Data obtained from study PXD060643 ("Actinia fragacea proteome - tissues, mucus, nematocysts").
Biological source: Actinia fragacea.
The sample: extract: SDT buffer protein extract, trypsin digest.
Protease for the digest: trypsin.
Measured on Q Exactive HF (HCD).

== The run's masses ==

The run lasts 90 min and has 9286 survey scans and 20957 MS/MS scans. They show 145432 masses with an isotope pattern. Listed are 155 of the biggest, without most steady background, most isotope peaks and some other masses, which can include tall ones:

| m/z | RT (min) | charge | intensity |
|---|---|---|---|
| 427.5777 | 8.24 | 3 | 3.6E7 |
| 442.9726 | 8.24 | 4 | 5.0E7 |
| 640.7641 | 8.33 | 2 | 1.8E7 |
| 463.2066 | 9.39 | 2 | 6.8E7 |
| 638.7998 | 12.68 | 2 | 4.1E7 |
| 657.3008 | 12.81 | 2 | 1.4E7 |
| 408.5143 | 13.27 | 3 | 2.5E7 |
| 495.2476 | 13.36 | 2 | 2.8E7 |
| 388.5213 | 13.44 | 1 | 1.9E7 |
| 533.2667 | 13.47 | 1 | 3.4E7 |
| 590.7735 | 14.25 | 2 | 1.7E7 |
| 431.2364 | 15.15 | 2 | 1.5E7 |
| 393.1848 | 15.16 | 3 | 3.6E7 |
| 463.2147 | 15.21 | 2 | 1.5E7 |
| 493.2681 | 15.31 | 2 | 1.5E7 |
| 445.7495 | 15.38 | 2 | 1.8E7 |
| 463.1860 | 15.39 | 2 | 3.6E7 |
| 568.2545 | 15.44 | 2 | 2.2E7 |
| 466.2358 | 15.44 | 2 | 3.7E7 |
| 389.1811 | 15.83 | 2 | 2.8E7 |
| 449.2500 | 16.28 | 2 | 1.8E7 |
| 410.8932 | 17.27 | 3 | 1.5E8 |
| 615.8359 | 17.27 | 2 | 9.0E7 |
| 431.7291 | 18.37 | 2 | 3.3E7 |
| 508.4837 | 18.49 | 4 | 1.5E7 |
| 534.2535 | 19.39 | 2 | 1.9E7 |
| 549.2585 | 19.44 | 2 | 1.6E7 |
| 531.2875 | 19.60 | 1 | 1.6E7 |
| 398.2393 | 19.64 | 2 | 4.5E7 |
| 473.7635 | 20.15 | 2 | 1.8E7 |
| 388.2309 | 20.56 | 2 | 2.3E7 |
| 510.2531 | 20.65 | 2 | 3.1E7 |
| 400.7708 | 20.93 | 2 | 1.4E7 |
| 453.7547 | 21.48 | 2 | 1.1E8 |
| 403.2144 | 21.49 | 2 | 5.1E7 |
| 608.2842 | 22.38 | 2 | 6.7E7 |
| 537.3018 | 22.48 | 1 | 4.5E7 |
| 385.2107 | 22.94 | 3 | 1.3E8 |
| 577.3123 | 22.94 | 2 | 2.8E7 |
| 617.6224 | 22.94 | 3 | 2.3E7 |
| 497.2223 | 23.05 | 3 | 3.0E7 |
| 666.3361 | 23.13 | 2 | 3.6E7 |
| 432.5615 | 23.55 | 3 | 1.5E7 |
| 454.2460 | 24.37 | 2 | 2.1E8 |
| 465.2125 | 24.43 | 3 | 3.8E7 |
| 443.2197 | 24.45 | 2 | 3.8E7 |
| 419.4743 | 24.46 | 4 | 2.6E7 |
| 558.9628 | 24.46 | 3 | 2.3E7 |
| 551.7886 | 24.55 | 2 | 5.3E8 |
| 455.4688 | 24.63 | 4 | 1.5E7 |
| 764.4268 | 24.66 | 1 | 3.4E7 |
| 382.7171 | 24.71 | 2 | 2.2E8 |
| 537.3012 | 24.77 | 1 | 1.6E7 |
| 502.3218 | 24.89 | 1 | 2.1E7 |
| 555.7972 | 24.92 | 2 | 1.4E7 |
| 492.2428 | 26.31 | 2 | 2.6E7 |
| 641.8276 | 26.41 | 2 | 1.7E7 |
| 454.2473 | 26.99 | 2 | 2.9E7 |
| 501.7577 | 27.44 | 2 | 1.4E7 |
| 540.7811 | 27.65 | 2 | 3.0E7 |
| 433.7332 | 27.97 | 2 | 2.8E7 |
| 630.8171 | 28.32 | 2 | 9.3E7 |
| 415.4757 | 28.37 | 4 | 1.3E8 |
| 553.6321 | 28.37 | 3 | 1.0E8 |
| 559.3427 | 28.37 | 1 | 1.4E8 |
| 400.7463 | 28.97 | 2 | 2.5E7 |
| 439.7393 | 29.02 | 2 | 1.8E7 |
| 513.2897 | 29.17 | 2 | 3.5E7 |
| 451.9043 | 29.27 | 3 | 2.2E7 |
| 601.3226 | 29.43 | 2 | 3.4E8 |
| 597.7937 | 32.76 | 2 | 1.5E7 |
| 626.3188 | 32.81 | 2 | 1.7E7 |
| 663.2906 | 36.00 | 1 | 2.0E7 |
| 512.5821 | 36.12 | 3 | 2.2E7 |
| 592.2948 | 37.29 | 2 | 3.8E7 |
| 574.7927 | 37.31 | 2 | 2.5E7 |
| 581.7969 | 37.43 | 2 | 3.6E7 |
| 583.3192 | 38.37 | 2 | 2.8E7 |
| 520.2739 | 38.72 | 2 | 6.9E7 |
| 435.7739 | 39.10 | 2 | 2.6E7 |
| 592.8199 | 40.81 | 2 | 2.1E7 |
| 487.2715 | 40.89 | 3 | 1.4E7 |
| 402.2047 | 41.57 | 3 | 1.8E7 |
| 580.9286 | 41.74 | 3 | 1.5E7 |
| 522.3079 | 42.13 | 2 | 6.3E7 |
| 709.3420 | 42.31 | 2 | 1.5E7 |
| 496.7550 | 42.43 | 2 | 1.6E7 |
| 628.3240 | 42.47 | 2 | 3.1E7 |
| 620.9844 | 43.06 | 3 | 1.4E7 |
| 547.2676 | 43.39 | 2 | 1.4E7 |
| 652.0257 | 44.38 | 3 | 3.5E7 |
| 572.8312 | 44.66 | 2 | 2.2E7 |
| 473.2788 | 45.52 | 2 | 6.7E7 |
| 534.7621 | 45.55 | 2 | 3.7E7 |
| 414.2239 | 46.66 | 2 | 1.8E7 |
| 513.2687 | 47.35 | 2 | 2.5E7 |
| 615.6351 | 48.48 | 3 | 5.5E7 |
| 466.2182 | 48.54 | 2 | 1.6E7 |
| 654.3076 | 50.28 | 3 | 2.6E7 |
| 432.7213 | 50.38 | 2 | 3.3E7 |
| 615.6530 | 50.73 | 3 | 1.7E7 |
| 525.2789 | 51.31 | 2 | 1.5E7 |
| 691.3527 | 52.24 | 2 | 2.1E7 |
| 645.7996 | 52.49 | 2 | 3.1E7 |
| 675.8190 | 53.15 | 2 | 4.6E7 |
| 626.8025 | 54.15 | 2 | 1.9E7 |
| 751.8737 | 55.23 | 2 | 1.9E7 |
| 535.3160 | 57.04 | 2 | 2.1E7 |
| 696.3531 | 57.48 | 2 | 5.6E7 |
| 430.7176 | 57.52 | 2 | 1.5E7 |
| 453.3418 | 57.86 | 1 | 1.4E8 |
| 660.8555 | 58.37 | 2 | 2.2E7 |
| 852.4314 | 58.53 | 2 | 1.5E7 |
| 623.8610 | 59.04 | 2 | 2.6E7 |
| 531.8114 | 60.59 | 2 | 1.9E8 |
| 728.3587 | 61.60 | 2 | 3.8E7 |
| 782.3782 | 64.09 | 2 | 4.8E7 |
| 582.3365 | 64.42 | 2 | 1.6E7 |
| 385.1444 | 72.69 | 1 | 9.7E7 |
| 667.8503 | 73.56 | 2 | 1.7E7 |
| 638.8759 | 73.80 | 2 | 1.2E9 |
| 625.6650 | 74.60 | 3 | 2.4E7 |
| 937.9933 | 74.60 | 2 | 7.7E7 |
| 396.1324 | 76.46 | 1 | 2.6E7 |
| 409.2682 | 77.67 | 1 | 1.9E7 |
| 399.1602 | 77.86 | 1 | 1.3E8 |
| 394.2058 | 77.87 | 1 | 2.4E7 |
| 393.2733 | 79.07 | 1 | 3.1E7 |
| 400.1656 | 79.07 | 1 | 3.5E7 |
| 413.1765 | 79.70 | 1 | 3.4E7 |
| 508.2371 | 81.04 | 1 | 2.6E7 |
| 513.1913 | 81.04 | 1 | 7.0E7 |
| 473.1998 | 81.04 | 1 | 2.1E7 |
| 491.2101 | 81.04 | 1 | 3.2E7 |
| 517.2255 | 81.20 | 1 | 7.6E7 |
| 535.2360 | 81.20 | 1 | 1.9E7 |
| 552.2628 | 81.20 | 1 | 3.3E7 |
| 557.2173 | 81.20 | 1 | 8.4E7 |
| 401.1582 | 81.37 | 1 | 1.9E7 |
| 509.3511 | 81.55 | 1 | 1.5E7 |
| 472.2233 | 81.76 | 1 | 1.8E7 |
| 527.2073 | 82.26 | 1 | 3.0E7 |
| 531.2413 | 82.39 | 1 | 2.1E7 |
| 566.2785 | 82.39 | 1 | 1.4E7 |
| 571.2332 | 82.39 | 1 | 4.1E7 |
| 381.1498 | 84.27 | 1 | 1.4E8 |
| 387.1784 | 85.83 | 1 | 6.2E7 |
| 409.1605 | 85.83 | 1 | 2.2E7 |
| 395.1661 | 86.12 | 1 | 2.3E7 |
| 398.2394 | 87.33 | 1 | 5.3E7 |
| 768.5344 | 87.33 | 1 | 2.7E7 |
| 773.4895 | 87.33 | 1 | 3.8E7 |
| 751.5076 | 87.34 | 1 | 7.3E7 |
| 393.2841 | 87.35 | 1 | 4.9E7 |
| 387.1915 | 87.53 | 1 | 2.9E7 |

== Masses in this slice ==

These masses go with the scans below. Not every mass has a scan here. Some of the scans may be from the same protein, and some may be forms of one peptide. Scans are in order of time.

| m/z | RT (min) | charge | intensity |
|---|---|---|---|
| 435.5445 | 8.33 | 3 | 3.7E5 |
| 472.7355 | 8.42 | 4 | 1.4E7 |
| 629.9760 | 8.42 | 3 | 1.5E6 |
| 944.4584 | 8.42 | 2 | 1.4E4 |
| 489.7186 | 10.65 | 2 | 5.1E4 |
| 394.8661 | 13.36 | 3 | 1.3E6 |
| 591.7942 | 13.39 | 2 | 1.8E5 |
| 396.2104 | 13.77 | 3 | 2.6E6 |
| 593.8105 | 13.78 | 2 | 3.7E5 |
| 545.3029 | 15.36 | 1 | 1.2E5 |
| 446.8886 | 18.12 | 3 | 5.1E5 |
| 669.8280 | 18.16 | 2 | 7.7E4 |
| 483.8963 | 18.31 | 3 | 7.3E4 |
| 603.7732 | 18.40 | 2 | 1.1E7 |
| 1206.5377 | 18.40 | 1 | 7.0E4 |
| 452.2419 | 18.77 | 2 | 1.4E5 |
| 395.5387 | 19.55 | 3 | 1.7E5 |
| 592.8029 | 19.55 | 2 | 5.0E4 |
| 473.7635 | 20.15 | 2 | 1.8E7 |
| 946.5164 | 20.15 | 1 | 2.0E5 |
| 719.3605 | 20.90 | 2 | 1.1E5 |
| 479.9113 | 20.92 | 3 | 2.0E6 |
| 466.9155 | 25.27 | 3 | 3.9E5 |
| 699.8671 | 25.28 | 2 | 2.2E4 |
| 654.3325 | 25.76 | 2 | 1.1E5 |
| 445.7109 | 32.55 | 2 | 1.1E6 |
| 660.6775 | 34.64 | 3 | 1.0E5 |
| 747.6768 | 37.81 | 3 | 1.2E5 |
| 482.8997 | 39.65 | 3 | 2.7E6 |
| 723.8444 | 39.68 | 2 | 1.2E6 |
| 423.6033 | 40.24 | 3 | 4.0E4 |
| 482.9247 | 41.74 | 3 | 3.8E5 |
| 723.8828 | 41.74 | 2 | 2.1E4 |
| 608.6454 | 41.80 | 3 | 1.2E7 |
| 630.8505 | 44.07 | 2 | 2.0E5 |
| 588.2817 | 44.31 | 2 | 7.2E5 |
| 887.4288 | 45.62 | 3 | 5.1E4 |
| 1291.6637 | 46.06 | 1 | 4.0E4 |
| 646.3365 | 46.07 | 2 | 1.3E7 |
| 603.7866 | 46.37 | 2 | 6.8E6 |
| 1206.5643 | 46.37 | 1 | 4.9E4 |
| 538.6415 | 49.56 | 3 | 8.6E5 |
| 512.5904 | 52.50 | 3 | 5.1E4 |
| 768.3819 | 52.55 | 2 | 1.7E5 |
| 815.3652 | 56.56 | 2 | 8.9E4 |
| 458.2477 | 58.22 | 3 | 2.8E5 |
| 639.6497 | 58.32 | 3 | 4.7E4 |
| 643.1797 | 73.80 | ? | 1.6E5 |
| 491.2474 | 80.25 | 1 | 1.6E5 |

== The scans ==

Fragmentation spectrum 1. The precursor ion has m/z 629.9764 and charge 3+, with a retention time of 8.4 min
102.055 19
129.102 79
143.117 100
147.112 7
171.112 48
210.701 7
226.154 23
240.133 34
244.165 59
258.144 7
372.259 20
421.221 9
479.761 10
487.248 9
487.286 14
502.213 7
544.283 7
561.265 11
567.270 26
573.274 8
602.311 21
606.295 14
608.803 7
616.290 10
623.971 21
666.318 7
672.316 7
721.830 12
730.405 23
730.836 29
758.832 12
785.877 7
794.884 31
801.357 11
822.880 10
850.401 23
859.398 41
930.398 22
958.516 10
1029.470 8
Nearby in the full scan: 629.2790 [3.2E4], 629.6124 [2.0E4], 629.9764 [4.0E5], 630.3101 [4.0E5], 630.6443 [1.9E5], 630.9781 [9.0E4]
Candidate peptides:
* AVEKEDEEVEKDDKPK - 99%
Explained peaks:
mz,ion
147.112,y1+
244.165,y2+
372.259,y3+
487.286,y4+
602.311,y5+
730.405,y6+
958.516,y8+
479.761,y8++
544.283,y9++
608.803,y10++
666.318,y11++
730.836,y12++
794.884,y13++
859.398,y14++
573.274,y14+++
606.295,y15+++
171.112,b2+
672.316,b6+
801.357,b7+
930.398,b8+
1029.470,b9+
758.832,b13++
822.880,b14++
129.102,y1-H2O+
226.154,y2-H2O+
421.221,y7-H2O++
721.830,y12-H2O++
785.877,y13-H2O++
850.401,y14-H2O++
143.117,a2+
623.971,precursor-H2O+++
240.133,EK-H2O internal
258.144,EK internal
487.248,KDDK internal
502.213,EKED internal
102.055,imm. E

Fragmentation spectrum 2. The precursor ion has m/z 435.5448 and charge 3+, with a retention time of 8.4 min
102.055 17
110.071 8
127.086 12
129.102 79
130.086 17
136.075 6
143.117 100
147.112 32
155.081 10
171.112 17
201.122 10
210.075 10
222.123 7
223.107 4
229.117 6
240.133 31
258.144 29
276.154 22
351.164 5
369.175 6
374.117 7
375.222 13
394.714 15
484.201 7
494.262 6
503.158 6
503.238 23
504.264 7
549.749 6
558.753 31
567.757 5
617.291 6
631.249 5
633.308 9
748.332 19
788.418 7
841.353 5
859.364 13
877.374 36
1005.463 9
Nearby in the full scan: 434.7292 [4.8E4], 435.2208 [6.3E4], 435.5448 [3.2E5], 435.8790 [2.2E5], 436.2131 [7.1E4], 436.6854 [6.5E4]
Against scan 1, the neutral mass is about 583.29 Da lighter. Shared peaks include that scan's b2+ and y1+. Moved by the same mass, divided by the ion's charge: scan 1's y8+ to 375.222 (y3+ here), y13++ to 503.238 (y8++ here), y14++ to 567.757 (y9++ here).
Candidate peptides:
* AVEKEDEEVEK - 99%
Explained peaks:
mz,ion
147.112,y1+
276.154,y2+
375.222,y3+
504.264,y4+
633.308,y5+
748.332,y6+
877.374,y7+
1005.463,y8+
503.238,y8++
567.757,y9++
617.291,y10++
171.112,b2+
129.102,y1-H2O+
130.086,y1-NH3+
258.144,y2-H2O+
859.364,y7-H2O+
558.753,y9-H2O++
143.117,a2+
201.122,VE-CO internal
229.117,VE internal
374.117,EDE internal
503.158,EDEE internal
102.055,imm. E

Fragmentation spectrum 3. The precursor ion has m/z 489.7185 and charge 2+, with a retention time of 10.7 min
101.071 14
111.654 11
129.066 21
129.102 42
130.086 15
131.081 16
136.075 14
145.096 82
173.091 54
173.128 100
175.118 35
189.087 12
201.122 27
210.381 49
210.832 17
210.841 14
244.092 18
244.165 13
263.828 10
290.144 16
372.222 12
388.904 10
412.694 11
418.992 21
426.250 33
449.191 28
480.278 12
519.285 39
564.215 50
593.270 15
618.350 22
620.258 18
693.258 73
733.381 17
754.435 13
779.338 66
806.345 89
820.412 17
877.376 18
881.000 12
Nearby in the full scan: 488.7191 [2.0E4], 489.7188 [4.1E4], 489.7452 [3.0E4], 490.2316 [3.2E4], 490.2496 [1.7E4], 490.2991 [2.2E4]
Candidate peptides:
* TALEDC[+57.0215]NR - 99%
Explained peaks:
mz,ion
175.118,y1+
449.191,y3+
564.215,y4+
693.258,y5+
806.345,y6+
877.376,y7+
173.091,b2+
145.096,a2+

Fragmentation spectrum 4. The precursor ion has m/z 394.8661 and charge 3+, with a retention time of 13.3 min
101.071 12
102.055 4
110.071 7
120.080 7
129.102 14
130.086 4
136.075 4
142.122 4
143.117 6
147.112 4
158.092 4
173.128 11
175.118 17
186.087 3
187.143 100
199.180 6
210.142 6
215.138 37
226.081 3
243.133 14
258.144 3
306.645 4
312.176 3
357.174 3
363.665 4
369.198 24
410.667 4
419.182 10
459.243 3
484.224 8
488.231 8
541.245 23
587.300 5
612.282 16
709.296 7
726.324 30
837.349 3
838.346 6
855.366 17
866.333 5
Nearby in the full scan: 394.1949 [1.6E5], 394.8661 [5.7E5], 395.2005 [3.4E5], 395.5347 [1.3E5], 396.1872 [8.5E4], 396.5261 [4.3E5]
Candidate peptides:
* TIIENAGDGHR - 99%
Explained peaks:
mz,ion
175.118,y1+
312.176,y2+
369.198,y3+
484.224,y4+
541.245,y5+
612.282,y6+
306.645,y6++
726.324,y7+
363.665,y7++
855.366,y8+
215.138,b2+
158.092,y1-NH3+
709.296,y7-NH3+
837.349,y8-H2O+
838.346,y8-NH3+
419.182,y8-H2O++
187.143,a2+
186.087,NA internal
243.133,IE internal
357.174,IEN internal
102.055,imm. E
110.071,imm. H

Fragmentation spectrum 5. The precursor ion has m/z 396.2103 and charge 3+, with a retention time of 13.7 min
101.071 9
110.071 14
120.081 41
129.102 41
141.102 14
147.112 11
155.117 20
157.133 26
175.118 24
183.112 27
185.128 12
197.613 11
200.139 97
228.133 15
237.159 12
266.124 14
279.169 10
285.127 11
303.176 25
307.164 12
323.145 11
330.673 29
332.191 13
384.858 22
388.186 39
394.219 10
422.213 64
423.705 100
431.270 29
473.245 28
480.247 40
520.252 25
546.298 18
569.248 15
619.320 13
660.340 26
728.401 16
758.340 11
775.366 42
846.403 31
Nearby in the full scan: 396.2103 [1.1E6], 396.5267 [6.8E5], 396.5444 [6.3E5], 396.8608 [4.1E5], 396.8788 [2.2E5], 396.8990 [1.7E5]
Candidate peptides:
* NLLADNDKQR - 99%
Explained peaks:
mz,ion
175.118,y1+
303.176,y2+
431.270,y3+
546.298,y4+
660.340,y5+
330.673,y5++
775.366,y6+
388.186,y6++
846.403,y7+
423.705,y7++
480.247,y8++
228.133,b2+
758.340,y6-NH3+
200.139,a2+
157.133,LA-CO internal
185.128,LA internal
101.071,imm. Q

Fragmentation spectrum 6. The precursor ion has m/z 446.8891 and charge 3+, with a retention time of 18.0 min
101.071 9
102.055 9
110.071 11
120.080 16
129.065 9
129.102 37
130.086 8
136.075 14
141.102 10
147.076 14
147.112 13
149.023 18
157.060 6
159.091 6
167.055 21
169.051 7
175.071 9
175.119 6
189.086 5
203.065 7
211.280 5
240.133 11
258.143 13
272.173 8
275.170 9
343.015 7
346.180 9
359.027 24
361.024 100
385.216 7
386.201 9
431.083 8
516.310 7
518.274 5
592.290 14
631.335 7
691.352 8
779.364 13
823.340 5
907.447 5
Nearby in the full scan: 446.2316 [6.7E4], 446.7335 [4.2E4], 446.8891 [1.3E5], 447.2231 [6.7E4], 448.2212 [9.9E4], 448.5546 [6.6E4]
Candidate peptides:
* SSEKEFDLQQK - 99%
Explained peaks:
mz,ion
147.112,y1+
275.170,y2+
516.310,y4+
631.335,y5+
907.447,y7+
518.274,y8++
175.071,b2+
823.340,b7+
129.102,y1-H2O+
130.086,y1-NH3+
258.143,y2-NH3+
385.216,y3-H2O+
386.201,y3-NH3+
157.060,b2-H2O+
147.076,a2+
101.071,imm. Q
102.055,imm. E
120.080,imm. F

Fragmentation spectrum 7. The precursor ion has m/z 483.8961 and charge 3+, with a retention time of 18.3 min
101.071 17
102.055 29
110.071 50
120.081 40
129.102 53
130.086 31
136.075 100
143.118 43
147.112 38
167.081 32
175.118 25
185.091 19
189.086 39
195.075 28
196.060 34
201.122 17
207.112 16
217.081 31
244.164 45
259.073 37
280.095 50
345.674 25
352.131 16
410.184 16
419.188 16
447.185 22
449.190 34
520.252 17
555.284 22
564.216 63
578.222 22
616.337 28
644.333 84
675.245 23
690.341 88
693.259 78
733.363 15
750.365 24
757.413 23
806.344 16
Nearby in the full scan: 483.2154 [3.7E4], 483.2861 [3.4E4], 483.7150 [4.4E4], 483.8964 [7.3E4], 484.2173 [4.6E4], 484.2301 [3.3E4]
Against scan 3, the neutral mass is about 471.24 Da heavier. The peaks in common include that scan's y1+, y3+, y4+, y5+ and y6+. Moved by the same mass: that scan's b2+ to 644.333 (b6+ here).
Candidate peptides:
* SRVETALEDC[+57.0215]NR - 90%
Explained peaks:
mz,ion
175.118,y1+
449.190,y3+
564.216,y4+
693.259,y5+
806.344,y6+
644.333,b6+
757.413,b7+
675.245,y5-H2O+
555.284,b5-H2O+
616.337,a6+
102.055,imm. E

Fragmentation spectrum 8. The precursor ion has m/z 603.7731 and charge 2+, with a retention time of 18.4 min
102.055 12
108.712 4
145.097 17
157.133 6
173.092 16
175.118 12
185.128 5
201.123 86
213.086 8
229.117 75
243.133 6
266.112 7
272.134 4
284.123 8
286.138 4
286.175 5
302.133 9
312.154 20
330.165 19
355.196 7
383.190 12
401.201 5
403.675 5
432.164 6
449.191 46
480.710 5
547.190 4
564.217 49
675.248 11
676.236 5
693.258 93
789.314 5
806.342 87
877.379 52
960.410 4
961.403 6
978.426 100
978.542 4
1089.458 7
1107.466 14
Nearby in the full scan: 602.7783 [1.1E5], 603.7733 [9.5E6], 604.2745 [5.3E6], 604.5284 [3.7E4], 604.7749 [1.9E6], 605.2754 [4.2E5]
Against scan 3, the neutral mass is about 228.11 Da heavier. Recurring here: that scan's y1+, y3+, y4+, y5+, y6+ and y7+. Moved by the same mass: that scan's b2+ to 401.201 (b4+ here).
Candidate peptides:
* VETALEDC[+57.0215]NR - 99%
Explained peaks:
mz,ion
175.118,y1+
449.191,y3+
564.217,y4+
693.258,y5+
806.342,y6+
403.675,y6++
877.379,y7+
978.426,y8+
1107.466,y9+
229.117,b2+
330.165,b3+
401.201,b4+
272.134,y2-NH3+
432.164,y3-NH3+
547.190,y4-NH3+
675.248,y5-H2O+
676.236,y5-NH3+
789.314,y6-NH3+
960.410,y8-H2O+
961.403,y8-NH3+
480.710,y8-H2O++
1089.458,y9-H2O+
312.154,b3-H2O+
383.190,b4-H2O+
201.123,a2+
145.097,TA-CO internal
157.133,AL-CO internal
173.092,TA internal
185.128,AL internal
243.133,LE internal
284.123,ETA-H2O internal
286.175,TAL internal
302.133,ETA internal
102.055,imm. E

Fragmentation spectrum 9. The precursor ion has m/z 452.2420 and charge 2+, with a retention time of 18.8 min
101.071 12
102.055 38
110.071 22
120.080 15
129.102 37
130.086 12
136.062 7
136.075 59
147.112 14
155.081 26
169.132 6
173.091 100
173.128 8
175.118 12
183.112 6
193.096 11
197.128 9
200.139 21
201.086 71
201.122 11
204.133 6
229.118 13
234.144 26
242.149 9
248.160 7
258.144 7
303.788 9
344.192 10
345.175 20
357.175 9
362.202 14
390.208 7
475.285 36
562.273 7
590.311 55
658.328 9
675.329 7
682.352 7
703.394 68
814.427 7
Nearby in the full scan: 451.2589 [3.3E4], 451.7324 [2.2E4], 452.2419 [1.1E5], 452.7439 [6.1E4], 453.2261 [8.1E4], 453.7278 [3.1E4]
Candidate peptides:
* AEIDIQSK - 99%
Explained peaks:
mz,ion
147.112,y1+
234.144,y2+
362.202,y3+
475.285,y4+
590.311,y5+
703.394,y6+
201.086,b2+
129.102,y1-H2O+
130.086,y1-NH3+
344.192,y3-H2O+
345.175,y3-NH3+
814.427,y7-H2O+
173.091,a2+
201.122,ID-CO internal
229.118,ID internal
242.149,IQ internal
357.175,DIQ internal
101.071,imm. Q
102.055,imm. E

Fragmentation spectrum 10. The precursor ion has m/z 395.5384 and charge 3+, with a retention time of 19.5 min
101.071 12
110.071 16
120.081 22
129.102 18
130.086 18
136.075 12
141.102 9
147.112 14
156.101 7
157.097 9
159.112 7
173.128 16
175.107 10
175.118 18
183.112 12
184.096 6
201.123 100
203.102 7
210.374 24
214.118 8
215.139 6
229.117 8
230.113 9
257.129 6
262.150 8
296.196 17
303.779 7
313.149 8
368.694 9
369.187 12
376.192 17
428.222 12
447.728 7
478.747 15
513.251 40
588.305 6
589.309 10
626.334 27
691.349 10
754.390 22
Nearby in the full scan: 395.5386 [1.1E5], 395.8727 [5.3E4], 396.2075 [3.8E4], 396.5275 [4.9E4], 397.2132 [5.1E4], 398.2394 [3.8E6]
Candidate peptides:
* DLTTQLHNSR - 99%
Explained peaks:
mz,ion
175.118,y1+
262.150,y2+
376.192,y3+
513.251,y4+
257.129,y4++
626.334,y5+
754.390,y6+
428.222,y7++
478.747,y8++
229.117,b2+
368.694,y6-H2O++
369.187,y6-NH3++
201.123,a2+
175.107,TT-CO internal
203.102,TT internal
215.139,LT internal
230.113,TQ internal
101.071,imm. Q
110.071,imm. H

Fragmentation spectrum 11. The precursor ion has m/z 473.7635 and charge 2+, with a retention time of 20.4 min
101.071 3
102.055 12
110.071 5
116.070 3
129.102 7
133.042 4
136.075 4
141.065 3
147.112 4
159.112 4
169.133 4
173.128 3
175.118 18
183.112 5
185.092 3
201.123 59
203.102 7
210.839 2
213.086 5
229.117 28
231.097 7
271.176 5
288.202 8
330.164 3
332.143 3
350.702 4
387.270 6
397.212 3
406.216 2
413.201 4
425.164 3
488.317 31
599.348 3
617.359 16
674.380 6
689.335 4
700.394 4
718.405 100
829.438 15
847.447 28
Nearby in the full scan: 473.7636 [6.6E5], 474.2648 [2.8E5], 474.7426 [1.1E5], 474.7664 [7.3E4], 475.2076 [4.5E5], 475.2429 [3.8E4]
Candidate peptides:
* VETETVIR - 99%
Explained peaks:
mz,ion
175.118,y1+
288.202,y2+
387.270,y3+
488.317,y4+
617.359,y5+
718.405,y6+
847.447,y7+
229.117,b2+
330.164,b3+
271.176,y2-NH3+
599.348,y5-H2O+
700.394,y6-H2O+
350.702,y6-H2O++
829.438,y7-H2O+
201.123,a2+
203.102,ET-CO internal
213.086,ET-H2O internal
231.097,ET internal
332.143,TET internal
102.055,imm. E

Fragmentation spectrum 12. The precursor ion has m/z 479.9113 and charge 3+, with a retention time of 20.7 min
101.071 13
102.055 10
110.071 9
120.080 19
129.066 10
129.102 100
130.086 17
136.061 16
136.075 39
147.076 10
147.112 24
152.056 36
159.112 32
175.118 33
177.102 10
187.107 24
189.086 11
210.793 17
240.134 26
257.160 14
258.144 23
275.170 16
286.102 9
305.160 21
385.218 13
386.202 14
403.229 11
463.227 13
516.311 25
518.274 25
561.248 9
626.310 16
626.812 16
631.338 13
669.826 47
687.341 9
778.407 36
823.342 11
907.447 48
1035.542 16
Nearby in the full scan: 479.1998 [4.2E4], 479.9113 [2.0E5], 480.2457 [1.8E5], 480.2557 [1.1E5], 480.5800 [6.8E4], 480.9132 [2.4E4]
Against scan 6, the neutral mass is about 99.07 Da heavier. Recurring here: that scan's y1+, y2+, y4+, y5+, y7+ and y8++.
Candidate peptides:
* VSSEKEFDLQQK - 99%
Explained peaks:
mz,ion
147.112,y1+
275.170,y2+
403.229,y3+
516.311,y4+
631.338,y5+
778.407,y6+
907.447,y7+
1035.542,y8+
518.274,y8++
626.310,y10++
669.826,y11++
187.107,b2+
129.102,y1-H2O+
130.086,y1-NH3+
257.160,y2-H2O+
258.144,y2-NH3+
385.218,y3-H2O+
386.202,y3-NH3+
159.112,a2+
101.071,imm. Q
102.055,imm. E
120.080,imm. F
626.812,y10++ M+1

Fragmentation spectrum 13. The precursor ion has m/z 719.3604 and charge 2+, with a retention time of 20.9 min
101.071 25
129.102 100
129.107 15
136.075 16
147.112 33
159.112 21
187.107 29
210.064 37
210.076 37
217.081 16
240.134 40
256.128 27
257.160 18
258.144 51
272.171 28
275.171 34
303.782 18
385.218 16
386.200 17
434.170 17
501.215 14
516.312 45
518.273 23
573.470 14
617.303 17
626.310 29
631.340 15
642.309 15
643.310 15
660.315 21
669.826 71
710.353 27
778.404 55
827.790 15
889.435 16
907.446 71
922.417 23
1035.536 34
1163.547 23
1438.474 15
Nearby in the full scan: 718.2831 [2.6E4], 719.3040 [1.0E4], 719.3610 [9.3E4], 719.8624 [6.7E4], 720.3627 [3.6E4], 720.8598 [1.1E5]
Same neutral mass as scan 12, at another charge and at about the same time. The peaks in common include scan 12's y4+, y5+, y6+, y7+, y8+, y8++, y10++ and y11++.
Candidate peptides:
* VSSEKEFDLQQK - 99%
Explained peaks:
mz,ion
147.112,y1+
275.171,y2+
516.312,y4+
631.340,y5+
778.404,y6+
907.446,y7+
1035.536,y8+
518.273,y8++
626.310,y10++
669.826,y11++
187.107,b2+
660.315,b6+
922.417,b8+
1163.547,b10+
129.102,y1-H2O+
257.160,y2-H2O+
258.144,y2-NH3+
385.218,y3-H2O+
386.200,y3-NH3+
889.435,y7-H2O+
617.303,y10-H2O++
256.128,b3-H2O+
642.309,b6-H2O+
159.112,a2+
710.353,precursor-H2O++
217.081,SE internal
101.071,imm. Q

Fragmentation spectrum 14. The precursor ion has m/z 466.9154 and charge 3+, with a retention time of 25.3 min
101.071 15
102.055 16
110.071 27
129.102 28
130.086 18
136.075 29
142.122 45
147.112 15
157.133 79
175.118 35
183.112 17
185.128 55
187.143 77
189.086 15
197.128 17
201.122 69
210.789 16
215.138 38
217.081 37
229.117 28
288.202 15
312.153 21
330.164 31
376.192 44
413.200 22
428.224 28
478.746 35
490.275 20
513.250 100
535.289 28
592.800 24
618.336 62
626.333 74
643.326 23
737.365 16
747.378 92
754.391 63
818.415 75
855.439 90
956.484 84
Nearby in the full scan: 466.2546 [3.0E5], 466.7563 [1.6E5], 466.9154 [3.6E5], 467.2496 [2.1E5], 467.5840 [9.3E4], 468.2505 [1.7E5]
Relative to scan 10, the neutral mass is about 214.13 Da heavier. Recurring here: that scan's y1+, y3+, y4+, y5+, y6+, y7++ and y8++.
Candidate peptides:
* ITDLTTQLHNSR - 99%
Explained peaks:
mz,ion
175.118,y1+
376.192,y3+
513.250,y4+
626.333,y5+
754.391,y6+
855.439,y7+
428.224,y7++
956.484,y8+
478.746,y8++
535.289,y9++
592.800,y10++
643.326,y11++
215.138,b2+
330.164,b3+
737.365,y6-NH3+
197.128,b2-H2O+
312.153,b3-H2O+
187.143,a2+
189.086,TD-CO internal
201.122,DL-CO internal
217.081,TD internal
229.117,DL internal
101.071,imm. Q
110.071,imm. H

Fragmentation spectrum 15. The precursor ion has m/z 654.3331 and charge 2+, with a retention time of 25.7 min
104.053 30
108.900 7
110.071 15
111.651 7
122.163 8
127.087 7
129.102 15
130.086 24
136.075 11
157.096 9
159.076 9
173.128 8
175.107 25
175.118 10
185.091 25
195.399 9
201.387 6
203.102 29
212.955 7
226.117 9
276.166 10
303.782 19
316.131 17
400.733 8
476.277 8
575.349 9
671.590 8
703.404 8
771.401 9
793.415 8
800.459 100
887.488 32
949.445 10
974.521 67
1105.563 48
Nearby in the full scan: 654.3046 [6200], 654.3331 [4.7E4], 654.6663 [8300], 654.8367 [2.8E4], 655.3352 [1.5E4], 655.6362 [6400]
Candidate peptides:
* TTMSSPQVTVTR - 99%
Explained peaks:
mz,ion
175.118,y1+
276.166,y2+
476.277,y4+
575.349,y5+
703.404,y6+
800.459,y7+
400.733,y7++
887.488,y8+
974.521,y9+
1105.563,y10+
203.102,b2+
185.091,b2-H2O+
316.131,b3-H2O+
175.107,a2+
226.117,PQ internal
104.053,imm. M

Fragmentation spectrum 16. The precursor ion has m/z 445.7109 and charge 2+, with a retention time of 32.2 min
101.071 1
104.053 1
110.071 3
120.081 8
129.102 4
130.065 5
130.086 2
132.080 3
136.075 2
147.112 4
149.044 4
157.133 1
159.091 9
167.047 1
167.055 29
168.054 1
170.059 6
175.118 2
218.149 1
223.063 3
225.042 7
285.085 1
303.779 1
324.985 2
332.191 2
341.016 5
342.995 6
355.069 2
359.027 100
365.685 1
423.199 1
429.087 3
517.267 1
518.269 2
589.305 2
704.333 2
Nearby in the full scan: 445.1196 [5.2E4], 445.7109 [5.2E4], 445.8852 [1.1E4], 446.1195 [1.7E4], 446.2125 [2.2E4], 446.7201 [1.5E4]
Candidate peptides:
* WDAWNAK - 90%
Explained peaks:
mz,ion
147.112,y1+
218.149,y2+
332.191,y3+
518.269,y4+
589.305,y5+
704.333,y6+
129.102,y1-H2O+
130.086,y1-NH3+
159.091,imm. W

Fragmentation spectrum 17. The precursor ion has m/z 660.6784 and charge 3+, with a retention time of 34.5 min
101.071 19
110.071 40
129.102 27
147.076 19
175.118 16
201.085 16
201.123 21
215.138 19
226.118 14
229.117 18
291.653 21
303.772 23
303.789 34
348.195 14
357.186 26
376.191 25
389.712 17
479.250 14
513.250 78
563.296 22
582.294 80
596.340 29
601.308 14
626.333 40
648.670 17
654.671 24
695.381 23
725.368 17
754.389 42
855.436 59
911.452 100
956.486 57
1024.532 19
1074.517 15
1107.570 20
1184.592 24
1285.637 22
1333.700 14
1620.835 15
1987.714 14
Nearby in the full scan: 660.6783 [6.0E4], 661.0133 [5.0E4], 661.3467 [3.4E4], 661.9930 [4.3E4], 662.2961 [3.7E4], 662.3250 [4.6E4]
Compared with scan 14, this peptide measures about 581.29 Da heavier. Recurring here: scan 14's y1+, y3+, y4+, y5+, y6+, y7+ and y8+. Moved by the same mass: that scan's b3+ to 911.452 (b8+ here).
Candidate peptides:
* RAEPQITDLTTQLHNSR - 99%
Explained peaks:
mz,ion
175.118,y1+
376.191,y3+
513.250,y4+
626.333,y5+
754.389,y6+
855.436,y7+
956.486,y8+
1184.592,y10+
1285.637,y11+
357.186,b3+
582.294,b5+
291.653,b5++
695.381,b6+
348.195,b6++
911.452,b8+
1024.532,b9+
563.296,b10++
389.712,b7-H2O++
1107.570,b10-H2O+
654.671,precursor-H2O+++
201.085,AE internal
201.123,DL-CO internal
215.138,IT internal
226.118,PQ internal
229.117,DL internal
101.071,imm. Q
110.071,imm. H

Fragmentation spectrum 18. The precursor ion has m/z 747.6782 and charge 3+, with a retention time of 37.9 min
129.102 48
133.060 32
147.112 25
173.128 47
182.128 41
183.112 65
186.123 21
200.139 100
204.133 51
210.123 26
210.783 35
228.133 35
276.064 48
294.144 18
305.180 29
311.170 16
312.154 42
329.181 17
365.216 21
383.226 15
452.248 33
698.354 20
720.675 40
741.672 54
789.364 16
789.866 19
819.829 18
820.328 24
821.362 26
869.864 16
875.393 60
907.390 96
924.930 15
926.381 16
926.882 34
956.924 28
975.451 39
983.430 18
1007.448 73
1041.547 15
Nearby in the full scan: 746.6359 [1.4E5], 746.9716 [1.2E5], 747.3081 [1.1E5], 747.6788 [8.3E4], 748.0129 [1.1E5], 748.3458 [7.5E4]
Candidate peptides:
* QVTVGDC[+57.0215]NTERPGM[+15.9949]IDFTGK - 90%
Explained peaks:
mz,ion
147.112,y1+
204.133,y2+
305.180,y3+
452.248,y4+
821.362,y14++
907.390,y16++
956.924,y17++
1007.448,y18++
228.133,b2+
329.181,b3+
129.102,y1-H2O+
186.123,y2-H2O+
789.364,y14-CH4SO++
875.393,y16-CH4SO++
924.930,y17-CH4SO++
975.451,y18-CH4SO++
210.123,b2-H2O+
311.170,b3-H2O+
312.154,b3-NH3+
200.139,a2+
741.672,precursor-H2O+++
276.064,DC[+57.0215] internal
789.866,y14-CH4SO++ M+1

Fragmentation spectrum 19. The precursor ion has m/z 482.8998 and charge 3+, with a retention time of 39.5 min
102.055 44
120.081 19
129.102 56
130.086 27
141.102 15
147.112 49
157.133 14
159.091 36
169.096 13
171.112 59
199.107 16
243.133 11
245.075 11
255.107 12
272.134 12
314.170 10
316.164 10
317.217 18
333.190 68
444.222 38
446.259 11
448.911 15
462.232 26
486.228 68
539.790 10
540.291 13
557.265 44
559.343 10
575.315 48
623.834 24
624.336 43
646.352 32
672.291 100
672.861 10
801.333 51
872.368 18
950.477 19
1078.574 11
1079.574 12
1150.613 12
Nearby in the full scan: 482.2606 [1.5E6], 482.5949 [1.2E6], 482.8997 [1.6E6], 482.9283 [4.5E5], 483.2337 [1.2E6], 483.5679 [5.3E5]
Candidate peptides:
* DRVDADEALEWK - 99%
Explained peaks:
mz,ion
147.112,y1+
333.190,y2+
462.232,y3+
575.315,y4+
646.352,y5+
272.134,b2+
486.228,b4+
557.265,b5+
672.291,b6+
801.333,b7+
872.368,b8+
129.102,y1-H2O+
130.086,y1-NH3+
316.164,y2-NH3+
444.222,y3-H2O+
255.107,b2-NH3+
243.133,LE internal
245.075,DE internal
314.170,EAL internal
102.055,imm. E
159.091,imm. W
Apparently also in the isolation window: TPPAKEDFLEGLK, 3+, precursor 482.26. Ions: b2+ 199.107, y3+ 317.217, y4+ 446.259, y5+ 559.343, b6+ 624.336, y8+ 950.477, y9+ 1078.574

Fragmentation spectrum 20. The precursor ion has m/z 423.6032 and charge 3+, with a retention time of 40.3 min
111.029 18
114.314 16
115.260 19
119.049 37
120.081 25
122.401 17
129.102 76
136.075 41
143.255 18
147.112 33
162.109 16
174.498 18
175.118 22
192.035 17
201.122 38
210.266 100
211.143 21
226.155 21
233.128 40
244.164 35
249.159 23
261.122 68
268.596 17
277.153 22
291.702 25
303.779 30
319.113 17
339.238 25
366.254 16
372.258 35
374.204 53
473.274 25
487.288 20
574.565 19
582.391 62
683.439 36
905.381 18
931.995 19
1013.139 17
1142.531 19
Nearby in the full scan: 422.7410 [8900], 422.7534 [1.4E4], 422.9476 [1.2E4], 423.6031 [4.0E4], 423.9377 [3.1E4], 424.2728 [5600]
Candidate peptides:
* IPYIVTPIKPK - 99%
Explained peaks:
mz,ion
147.112,y1+
244.164,y2+
372.258,y3+
582.391,y5+
291.702,y5++
683.439,y6+
211.143,b2+
374.204,b3+
487.288,b4+
129.102,y1-H2O+
226.155,y2-H2O+
339.238,PIK internal
473.274,PYIV internal
136.075,imm. Y

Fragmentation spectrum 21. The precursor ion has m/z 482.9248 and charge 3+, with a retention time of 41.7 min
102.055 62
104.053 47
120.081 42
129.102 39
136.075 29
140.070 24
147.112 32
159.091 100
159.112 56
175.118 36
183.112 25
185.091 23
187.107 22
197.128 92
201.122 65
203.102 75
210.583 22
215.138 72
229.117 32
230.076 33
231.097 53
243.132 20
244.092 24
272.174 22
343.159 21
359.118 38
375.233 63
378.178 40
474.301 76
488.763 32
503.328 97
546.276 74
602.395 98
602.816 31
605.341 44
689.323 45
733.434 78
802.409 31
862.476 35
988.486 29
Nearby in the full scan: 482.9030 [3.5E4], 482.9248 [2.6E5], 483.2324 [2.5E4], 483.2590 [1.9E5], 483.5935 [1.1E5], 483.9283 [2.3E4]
Candidate peptides:
* ELLDNEMVSLRK - 99%
Explained peaks:
mz,ion
147.112,y1+
503.328,y4+
602.395,y5+
733.434,y6+
862.476,y7+
488.763,y8++
546.276,y9++
602.816,y10++
243.132,b2+
129.102,y1-H2O+
102.055,a1+
215.138,a2+
343.159,LDN internal
359.118,DNE internal
104.053,imm. M

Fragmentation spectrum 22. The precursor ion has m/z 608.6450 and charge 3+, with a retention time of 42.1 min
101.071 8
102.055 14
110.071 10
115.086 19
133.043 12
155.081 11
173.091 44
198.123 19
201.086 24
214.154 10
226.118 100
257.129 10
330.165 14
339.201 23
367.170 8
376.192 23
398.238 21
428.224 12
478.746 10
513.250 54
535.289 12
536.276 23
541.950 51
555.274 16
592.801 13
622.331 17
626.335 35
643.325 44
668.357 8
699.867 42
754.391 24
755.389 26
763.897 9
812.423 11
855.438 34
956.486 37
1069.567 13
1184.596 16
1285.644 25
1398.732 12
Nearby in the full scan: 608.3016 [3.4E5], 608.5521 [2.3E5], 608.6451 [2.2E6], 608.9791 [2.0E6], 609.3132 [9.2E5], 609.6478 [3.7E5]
Compared with scan 17, the neutral mass is about 156.10 Da lighter. The peaks in common include scan 17's y3+, y4+, y5+, y6+, y7+, y8+, y10+ and y11+. Shifted by that mass: scan 17's b3+ to 201.086 (b2+ here).
Candidate peptides:
* AEPQITDLTTQLHNSR - 99%
Explained peaks:
mz,ion
376.192,y3+
513.250,y4+
257.129,y4++
626.335,y5+
754.391,y6+
855.438,y7+
428.224,y7++
956.486,y8+
478.746,y8++
1069.567,y9+
535.289,y9++
1184.596,y10+
592.801,y10++
1285.644,y11+
643.325,y11++
1398.732,y12+
699.867,y12++
763.897,y13++
812.423,y14++
541.950,y14+++
201.086,b2+
755.389,y13-NH3++
173.091,a2+
198.123,PQ-CO internal
226.118,PQ internal
330.165,ITD internal
339.201,PQI internal
555.274,PQITD internal
668.357,PQITDL internal
101.071,imm. Q
102.055,imm. E
110.071,imm. H

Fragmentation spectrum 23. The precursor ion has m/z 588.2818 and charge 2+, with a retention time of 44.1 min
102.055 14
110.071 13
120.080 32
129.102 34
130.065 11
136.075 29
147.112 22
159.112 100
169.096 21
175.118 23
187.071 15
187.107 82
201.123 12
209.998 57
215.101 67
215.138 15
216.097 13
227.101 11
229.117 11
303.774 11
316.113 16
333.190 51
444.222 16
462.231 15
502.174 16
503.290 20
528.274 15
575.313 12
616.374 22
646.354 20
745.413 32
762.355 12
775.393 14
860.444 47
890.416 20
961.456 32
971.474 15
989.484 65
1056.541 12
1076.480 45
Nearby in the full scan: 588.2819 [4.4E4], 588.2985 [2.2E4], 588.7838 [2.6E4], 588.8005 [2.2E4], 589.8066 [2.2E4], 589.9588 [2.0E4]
Compared with scan 19, this peptide measures about 271.13 Da lighter. Recurring here: scan 19's y1+, y2+, y3+, y4+ and y5+. Moved by the same mass: that scan's b4+ to 215.101 (b2+ here).
Candidate peptides:
* VDADEALEWK - 99%
Explained peaks:
mz,ion
147.112,y1+
333.190,y2+
462.231,y3+
575.313,y4+
646.354,y5+
775.393,y6+
890.416,y7+
961.456,y8+
1076.480,y9+
215.101,b2+
129.102,y1-H2O+
444.222,y3-H2O+
187.107,a2+
316.113,ADE internal
102.055,imm. E

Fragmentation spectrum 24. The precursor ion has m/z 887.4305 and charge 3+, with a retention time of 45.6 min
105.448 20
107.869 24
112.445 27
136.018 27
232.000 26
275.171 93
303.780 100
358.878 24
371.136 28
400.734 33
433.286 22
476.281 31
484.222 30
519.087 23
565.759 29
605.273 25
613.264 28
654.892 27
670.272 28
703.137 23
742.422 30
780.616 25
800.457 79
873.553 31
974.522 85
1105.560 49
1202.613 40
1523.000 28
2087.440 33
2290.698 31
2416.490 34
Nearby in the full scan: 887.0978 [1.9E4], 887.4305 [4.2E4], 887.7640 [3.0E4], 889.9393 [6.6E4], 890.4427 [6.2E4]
Candidate peptides:
* QLTM[+15.9949]SSIQSSSVSTTMSSPQVTVTR via the M+1 peak - 35%
* QLTM[+15.9949]SSIQ[+0.9840]SSSVSTTMSSPQVTVTR - 10%
* Q[+0.9840]LTM[+15.9949]SSIQSSSVSTTMSSPQVTVTR - 10%
Explained peaks (top candidate):
mz,ion
476.281,y4+
800.457,y7+
400.734,y7++
974.522,y9+
1105.560,y10+

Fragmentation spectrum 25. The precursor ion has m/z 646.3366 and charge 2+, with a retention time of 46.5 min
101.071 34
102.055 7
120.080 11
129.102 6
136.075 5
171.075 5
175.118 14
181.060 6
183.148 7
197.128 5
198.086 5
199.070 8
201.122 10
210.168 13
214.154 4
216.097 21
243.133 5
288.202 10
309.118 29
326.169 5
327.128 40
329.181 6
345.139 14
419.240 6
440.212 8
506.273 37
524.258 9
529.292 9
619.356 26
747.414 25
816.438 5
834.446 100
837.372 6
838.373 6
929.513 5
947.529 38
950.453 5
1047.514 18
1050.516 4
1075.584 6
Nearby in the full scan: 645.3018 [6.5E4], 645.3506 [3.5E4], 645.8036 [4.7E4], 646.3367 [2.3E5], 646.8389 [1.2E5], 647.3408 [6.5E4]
Candidate peptides:
* ESQLSQISMLR - 99%
Explained peaks:
mz,ion
175.118,y1+
288.202,y2+
419.240,y3+
506.273,y4+
619.356,y5+
747.414,y6+
834.446,y7+
947.529,y8+
1075.584,y9+
345.139,b3+
816.438,y7-H2O+
929.513,y8-H2O+
529.292,y9-H2O++
199.070,b2-H2O+
327.128,b3-H2O+
440.212,b4-H2O+
102.055,a1+
198.086,SQ-H2O internal
201.122,LS internal
216.097,SQ internal
329.181,SQL internal
101.071,imm. Q

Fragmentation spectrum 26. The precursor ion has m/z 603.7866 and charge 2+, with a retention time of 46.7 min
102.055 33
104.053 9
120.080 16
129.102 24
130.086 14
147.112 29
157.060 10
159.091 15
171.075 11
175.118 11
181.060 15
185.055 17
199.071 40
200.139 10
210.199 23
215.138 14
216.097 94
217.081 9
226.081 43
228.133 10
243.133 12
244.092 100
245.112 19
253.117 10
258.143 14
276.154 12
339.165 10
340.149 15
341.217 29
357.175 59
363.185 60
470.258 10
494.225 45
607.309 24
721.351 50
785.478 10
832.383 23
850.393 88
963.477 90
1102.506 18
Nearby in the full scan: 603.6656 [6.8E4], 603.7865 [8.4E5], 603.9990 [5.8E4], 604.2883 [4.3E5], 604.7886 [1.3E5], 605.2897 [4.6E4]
Candidate peptides:
* NELENLMSEK - 99%
Explained peaks:
mz,ion
147.112,y1+
276.154,y2+
363.185,y3+
494.225,y4+
607.309,y5+
721.351,y6+
850.393,y7+
963.477,y8+
244.092,b2+
357.175,b3+
129.102,y1-H2O+
130.086,y1-NH3+
258.143,y2-H2O+
832.383,y7-H2O+
226.081,b2-H2O+
339.165,b3-H2O+
340.149,b3-NH3+
216.097,a2+
199.071,SE-H2O internal
200.139,NL-CO internal
215.138,EL-CO internal
217.081,SE internal
228.133,NL internal
243.133,EL internal
470.258,LENL internal
102.055,imm. E
104.053,imm. M

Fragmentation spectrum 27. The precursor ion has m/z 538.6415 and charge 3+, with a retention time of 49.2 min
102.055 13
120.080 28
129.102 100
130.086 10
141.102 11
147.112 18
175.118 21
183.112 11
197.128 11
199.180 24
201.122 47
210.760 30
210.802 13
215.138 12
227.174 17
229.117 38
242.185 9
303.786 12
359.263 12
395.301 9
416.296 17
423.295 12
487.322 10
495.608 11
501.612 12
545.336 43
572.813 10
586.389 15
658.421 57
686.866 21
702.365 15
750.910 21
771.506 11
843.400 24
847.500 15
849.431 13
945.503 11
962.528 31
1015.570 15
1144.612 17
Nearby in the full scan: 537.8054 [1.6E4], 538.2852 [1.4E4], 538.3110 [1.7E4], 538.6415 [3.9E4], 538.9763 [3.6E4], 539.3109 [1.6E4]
Candidate peptides: no peptide assigned

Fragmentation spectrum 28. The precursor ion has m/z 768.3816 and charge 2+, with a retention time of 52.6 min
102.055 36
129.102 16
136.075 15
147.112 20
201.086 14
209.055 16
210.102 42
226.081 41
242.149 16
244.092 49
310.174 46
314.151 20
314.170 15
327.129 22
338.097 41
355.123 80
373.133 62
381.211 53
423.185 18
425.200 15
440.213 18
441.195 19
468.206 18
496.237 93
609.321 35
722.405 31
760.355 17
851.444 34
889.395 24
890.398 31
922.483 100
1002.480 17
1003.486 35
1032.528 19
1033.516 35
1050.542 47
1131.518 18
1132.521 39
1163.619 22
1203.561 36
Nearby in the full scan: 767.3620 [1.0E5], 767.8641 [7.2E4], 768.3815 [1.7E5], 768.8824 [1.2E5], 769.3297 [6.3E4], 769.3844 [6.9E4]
Candidate peptides:
* ENELQAELLN[+0.9840]AYK - 99%
Explained peaks:
mz,ion
147.112,y1+
310.174,y2+
381.211,y3+
496.237,y4+
609.321,y5+
722.405,y6+
851.444,y7+
922.483,y8+
1050.542,y9+
1163.619,y10+
244.092,b2+
373.133,b3+
129.102,y1-H2O+
1032.528,y9-H2O+
1033.516,y9-NH3+
226.081,b2-H2O+
355.123,b3-H2O+
468.206,b4-H2O+
102.055,a1+
201.086,AE internal
242.149,LQ internal
314.170,AEL internal
136.075,imm. Y

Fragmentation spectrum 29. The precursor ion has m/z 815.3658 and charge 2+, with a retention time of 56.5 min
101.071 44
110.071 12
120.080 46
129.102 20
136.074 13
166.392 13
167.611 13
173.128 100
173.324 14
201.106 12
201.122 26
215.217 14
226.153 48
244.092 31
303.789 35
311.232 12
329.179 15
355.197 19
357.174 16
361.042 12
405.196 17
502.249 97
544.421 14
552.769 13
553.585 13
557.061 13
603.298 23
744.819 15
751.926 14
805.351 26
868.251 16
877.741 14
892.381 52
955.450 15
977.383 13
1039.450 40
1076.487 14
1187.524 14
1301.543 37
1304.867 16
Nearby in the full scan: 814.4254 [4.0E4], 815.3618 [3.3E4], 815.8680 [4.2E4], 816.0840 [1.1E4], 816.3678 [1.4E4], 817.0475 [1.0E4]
Candidate peptides:
* SLQDFFSSDTPKEE - 99%
Explained peaks:
mz,ion
405.196,y3+
502.249,y4+
603.298,y5+
805.351,y7+
892.381,y8+
1039.450,y9+
1301.543,y11+
201.122,b2+
329.179,b3+
173.128,a2+
226.153,PK internal
244.092,QD internal
355.197,PKE internal
357.174,LQD internal
101.071,imm. Q
120.080,imm. F

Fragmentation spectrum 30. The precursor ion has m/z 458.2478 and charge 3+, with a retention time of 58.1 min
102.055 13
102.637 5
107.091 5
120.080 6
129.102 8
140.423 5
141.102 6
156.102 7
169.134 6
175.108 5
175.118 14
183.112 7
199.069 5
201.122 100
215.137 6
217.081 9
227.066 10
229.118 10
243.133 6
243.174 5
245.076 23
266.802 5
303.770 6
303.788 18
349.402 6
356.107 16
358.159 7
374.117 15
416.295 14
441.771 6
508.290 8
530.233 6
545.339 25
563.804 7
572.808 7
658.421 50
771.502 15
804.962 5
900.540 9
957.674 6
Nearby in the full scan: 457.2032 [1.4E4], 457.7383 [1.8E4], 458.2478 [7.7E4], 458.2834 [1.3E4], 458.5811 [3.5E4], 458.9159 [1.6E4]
Candidate peptides: none found

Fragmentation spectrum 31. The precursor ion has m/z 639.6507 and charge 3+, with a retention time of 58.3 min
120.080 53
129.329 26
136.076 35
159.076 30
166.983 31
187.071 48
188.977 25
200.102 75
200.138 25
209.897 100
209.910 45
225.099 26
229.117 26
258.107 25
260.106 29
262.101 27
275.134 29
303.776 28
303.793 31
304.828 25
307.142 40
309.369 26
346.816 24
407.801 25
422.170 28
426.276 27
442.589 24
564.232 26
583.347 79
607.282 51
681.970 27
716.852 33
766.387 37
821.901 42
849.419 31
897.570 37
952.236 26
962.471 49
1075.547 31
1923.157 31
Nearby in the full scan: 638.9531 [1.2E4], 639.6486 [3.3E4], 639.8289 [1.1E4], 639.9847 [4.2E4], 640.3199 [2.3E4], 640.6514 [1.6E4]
Candidate peptides:
* ADAQVEDLLNQLK[+57.0215]DC[+57.0215]K - 75%
Explained peaks:
mz,ion
307.142,y2+
422.170,y3+
607.282,y4+
962.471,y7+
1075.547,y8+
716.852,y11++
766.387,y12++
187.071,b2+
258.107,b3+
821.901,y13-NH3++
159.076,a2+

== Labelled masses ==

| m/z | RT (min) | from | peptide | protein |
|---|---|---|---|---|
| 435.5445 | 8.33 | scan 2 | AVEKEDEEVEK | Pollen-specific leucine-rich repeat extensin-like protein 3 (A0A6P8I5X6) |
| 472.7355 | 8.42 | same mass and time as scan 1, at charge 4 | AVEKEDEEVEKDDKPK | Pollen-specific leucine-rich repeat extensin-like protein 3 (A0A6P8I5X6) |
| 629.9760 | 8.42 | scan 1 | AVEKEDEEVEKDDKPK | Pollen-specific leucine-rich repeat extensin-like protein 3 (A0A6P8I5X6) |
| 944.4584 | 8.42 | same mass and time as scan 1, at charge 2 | AVEKEDEEVEKDDKPK | Pollen-specific leucine-rich repeat extensin-like protein 3 (A0A6P8I5X6) |
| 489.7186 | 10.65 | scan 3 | TALEDC[+57.0215]NR | Major antigen-like (A0A6P8ILG1) |
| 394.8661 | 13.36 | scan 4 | TIIENAGDGHR | Major antigen-like (A0A6P8ILG1) |
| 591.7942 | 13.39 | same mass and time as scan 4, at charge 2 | TIIENAGDGHR | Major antigen-like (A0A6P8ILG1) |
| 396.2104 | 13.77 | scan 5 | NLLADNDKQR | Major antigen-like (A0A6P8ILG1) |
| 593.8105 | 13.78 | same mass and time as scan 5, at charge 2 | NLLADNDKQR | Major antigen-like (A0A6P8ILG1) |
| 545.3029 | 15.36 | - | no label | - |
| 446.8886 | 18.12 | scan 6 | SSEKEFDLQQK | Major antigen-like (A0A6P8ILG1) |
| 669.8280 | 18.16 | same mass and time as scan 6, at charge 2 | SSEKEFDLQQK | Major antigen-like (A0A6P8ILG1) |
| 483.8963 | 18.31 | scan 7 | SRVETALEDC[+57.0215]NR | Major antigen-like (A0A6P8ILG1) |
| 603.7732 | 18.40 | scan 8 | VETALEDC[+57.0215]NR | Major antigen-like (A0A6P8ILG1) |
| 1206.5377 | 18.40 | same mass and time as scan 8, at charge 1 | VETALEDC[+57.0215]NR | Major antigen-like (A0A6P8ILG1) |
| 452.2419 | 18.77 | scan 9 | AEIDIQSK | Major antigen-like (A0A6P8ILG1) |
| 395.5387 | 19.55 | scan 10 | DLTTQLHNSR | Major antigen-like (A0A6P8ILG1) |
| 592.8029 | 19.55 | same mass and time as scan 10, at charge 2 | DLTTQLHNSR | Major antigen-like (A0A6P8ILG1) |
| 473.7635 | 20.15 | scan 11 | VETETVIR | Major antigen-like (A0A6P8ILG1) |
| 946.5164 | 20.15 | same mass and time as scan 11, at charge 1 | VETETVIR | Major antigen-like (A0A6P8ILG1) |
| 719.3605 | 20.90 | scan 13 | VSSEKEFDLQQK | Major antigen-like (A0A6P8ILG1) |
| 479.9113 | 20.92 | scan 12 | VSSEKEFDLQQK | Major antigen-like (A0A6P8ILG1) |
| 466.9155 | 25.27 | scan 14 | ITDLTTQLHNSR | Major antigen-like (A0A6P8ILG1) |
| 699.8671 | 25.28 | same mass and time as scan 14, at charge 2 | ITDLTTQLHNSR | Major antigen-like (A0A6P8ILG1) |
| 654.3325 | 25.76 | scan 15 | TTMSSPQVTVTR | Major antigen-like (A0A6P8ILG1) |
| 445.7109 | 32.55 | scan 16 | WDAWNAK | Acyl-CoA-binding protein-like (A0A6P8I5E6) |
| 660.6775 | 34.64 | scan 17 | RAEPQITDLTTQLHNSR | Major antigen-like (A0A6P8ILG1) |
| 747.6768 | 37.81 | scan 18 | QVTVGDC[+57.0215]NTERPGM[+15.9949]IDFTGK | Acyl-CoA-binding protein-like (A0A6P8I5E6) |
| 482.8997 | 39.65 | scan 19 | DRVDADEALEWK | Major antigen-like (A0A6P8ILG1) |
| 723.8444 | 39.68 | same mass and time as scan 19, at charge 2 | DRVDADEALEWK | Major antigen-like (A0A6P8ILG1) |
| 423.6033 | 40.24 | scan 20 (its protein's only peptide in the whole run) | IPYIVTPIKPK | Probable serine/threonine-protein kinase samkC (A0A6P8HVU1) (rests on one peptide) |
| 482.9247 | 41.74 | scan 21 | ELLDNEMVSLRK | Major antigen-like (A0A6P8ILG1) |
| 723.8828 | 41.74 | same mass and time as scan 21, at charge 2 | ELLDNEMVSLRK | Major antigen-like (A0A6P8ILG1) |
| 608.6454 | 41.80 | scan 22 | AEPQITDLTTQLHNSR | Major antigen-like (A0A6P8ILG1) |
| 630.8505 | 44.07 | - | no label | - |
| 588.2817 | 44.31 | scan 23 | VDADEALEWK | Major antigen-like (A0A6P8ILG1) |
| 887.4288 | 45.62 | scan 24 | QLTM[+15.9949]SSIQSSSVSTTMSSPQVTVTR via the M+1 peak (only a guess) | Major antigen-like (A0A6P8ILG1), if the peptide is right |
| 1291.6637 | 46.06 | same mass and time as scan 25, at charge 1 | ESQLSQISMLR | Major antigen-like (A0A6P8ILG1) |
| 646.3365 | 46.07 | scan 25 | ESQLSQISMLR | Major antigen-like (A0A6P8ILG1) |
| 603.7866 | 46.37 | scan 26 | NELENLMSEK | Major antigen-like (A0A6P8ILG1) |
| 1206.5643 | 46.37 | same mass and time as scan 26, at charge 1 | NELENLMSEK | Major antigen-like (A0A6P8ILG1) |
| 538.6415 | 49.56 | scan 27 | no label | - |
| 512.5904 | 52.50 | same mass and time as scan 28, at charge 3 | ENELQAELLN[+0.9840]AYK | Major antigen-like (A0A6P8ILG1) |
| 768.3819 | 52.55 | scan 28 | ENELQAELLN[+0.9840]AYK | Major antigen-like (A0A6P8ILG1) |
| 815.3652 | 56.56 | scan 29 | SLQDFFSSDTPKEE | Major antigen-like (A0A6P8ILG1) |
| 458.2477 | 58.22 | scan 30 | no label | - |
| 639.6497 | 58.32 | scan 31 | ADAQVEDLLNQLK[+57.0215]DC[+57.0215]K (uncertain) | Major antigen-like (A0A6P8ILG1), if the peptide is right |
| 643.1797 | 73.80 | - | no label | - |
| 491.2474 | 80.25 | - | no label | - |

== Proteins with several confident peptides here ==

- Scans 1 and 2: 2 peptides of Pollen-specific leucine-rich repeat extensin-like protein 3 (LOC116296508, A0A6P8I5X6, Actinia tenebrosa). These scans cover residues 272-287 of its 294 residues.
- Scans 3, 4, 5, 6, 7, 8, 9, 10, 11, 12, 13, 14, 15, 17, 19, 21, 22, 23, 25, 26, 28 and 29: 21 peptides of Major antigen-like (LOC116302485, A0A6P8ILG1, Actinia tenebrosa). These scans cover residues 1567-1577, 1603-1614, 2067-2078, 2122-2133, 2306-2315, 2323-2332, 2341-2357, 2384-2391, 2522-2529, 2555-2567, 2668-2679, 2682-2692, 2739-2750 and 2791-2804 of its 2835 residues. Scans 24 and 31 may belong here too.
- Scans 16 and 18: 2 peptides of Acyl-CoA-binding protein-like (LOC116298362, A0A6P8I5E6, Actinia tenebrosa). These scans cover residues 33-52 and 55-61 of its 87 residues.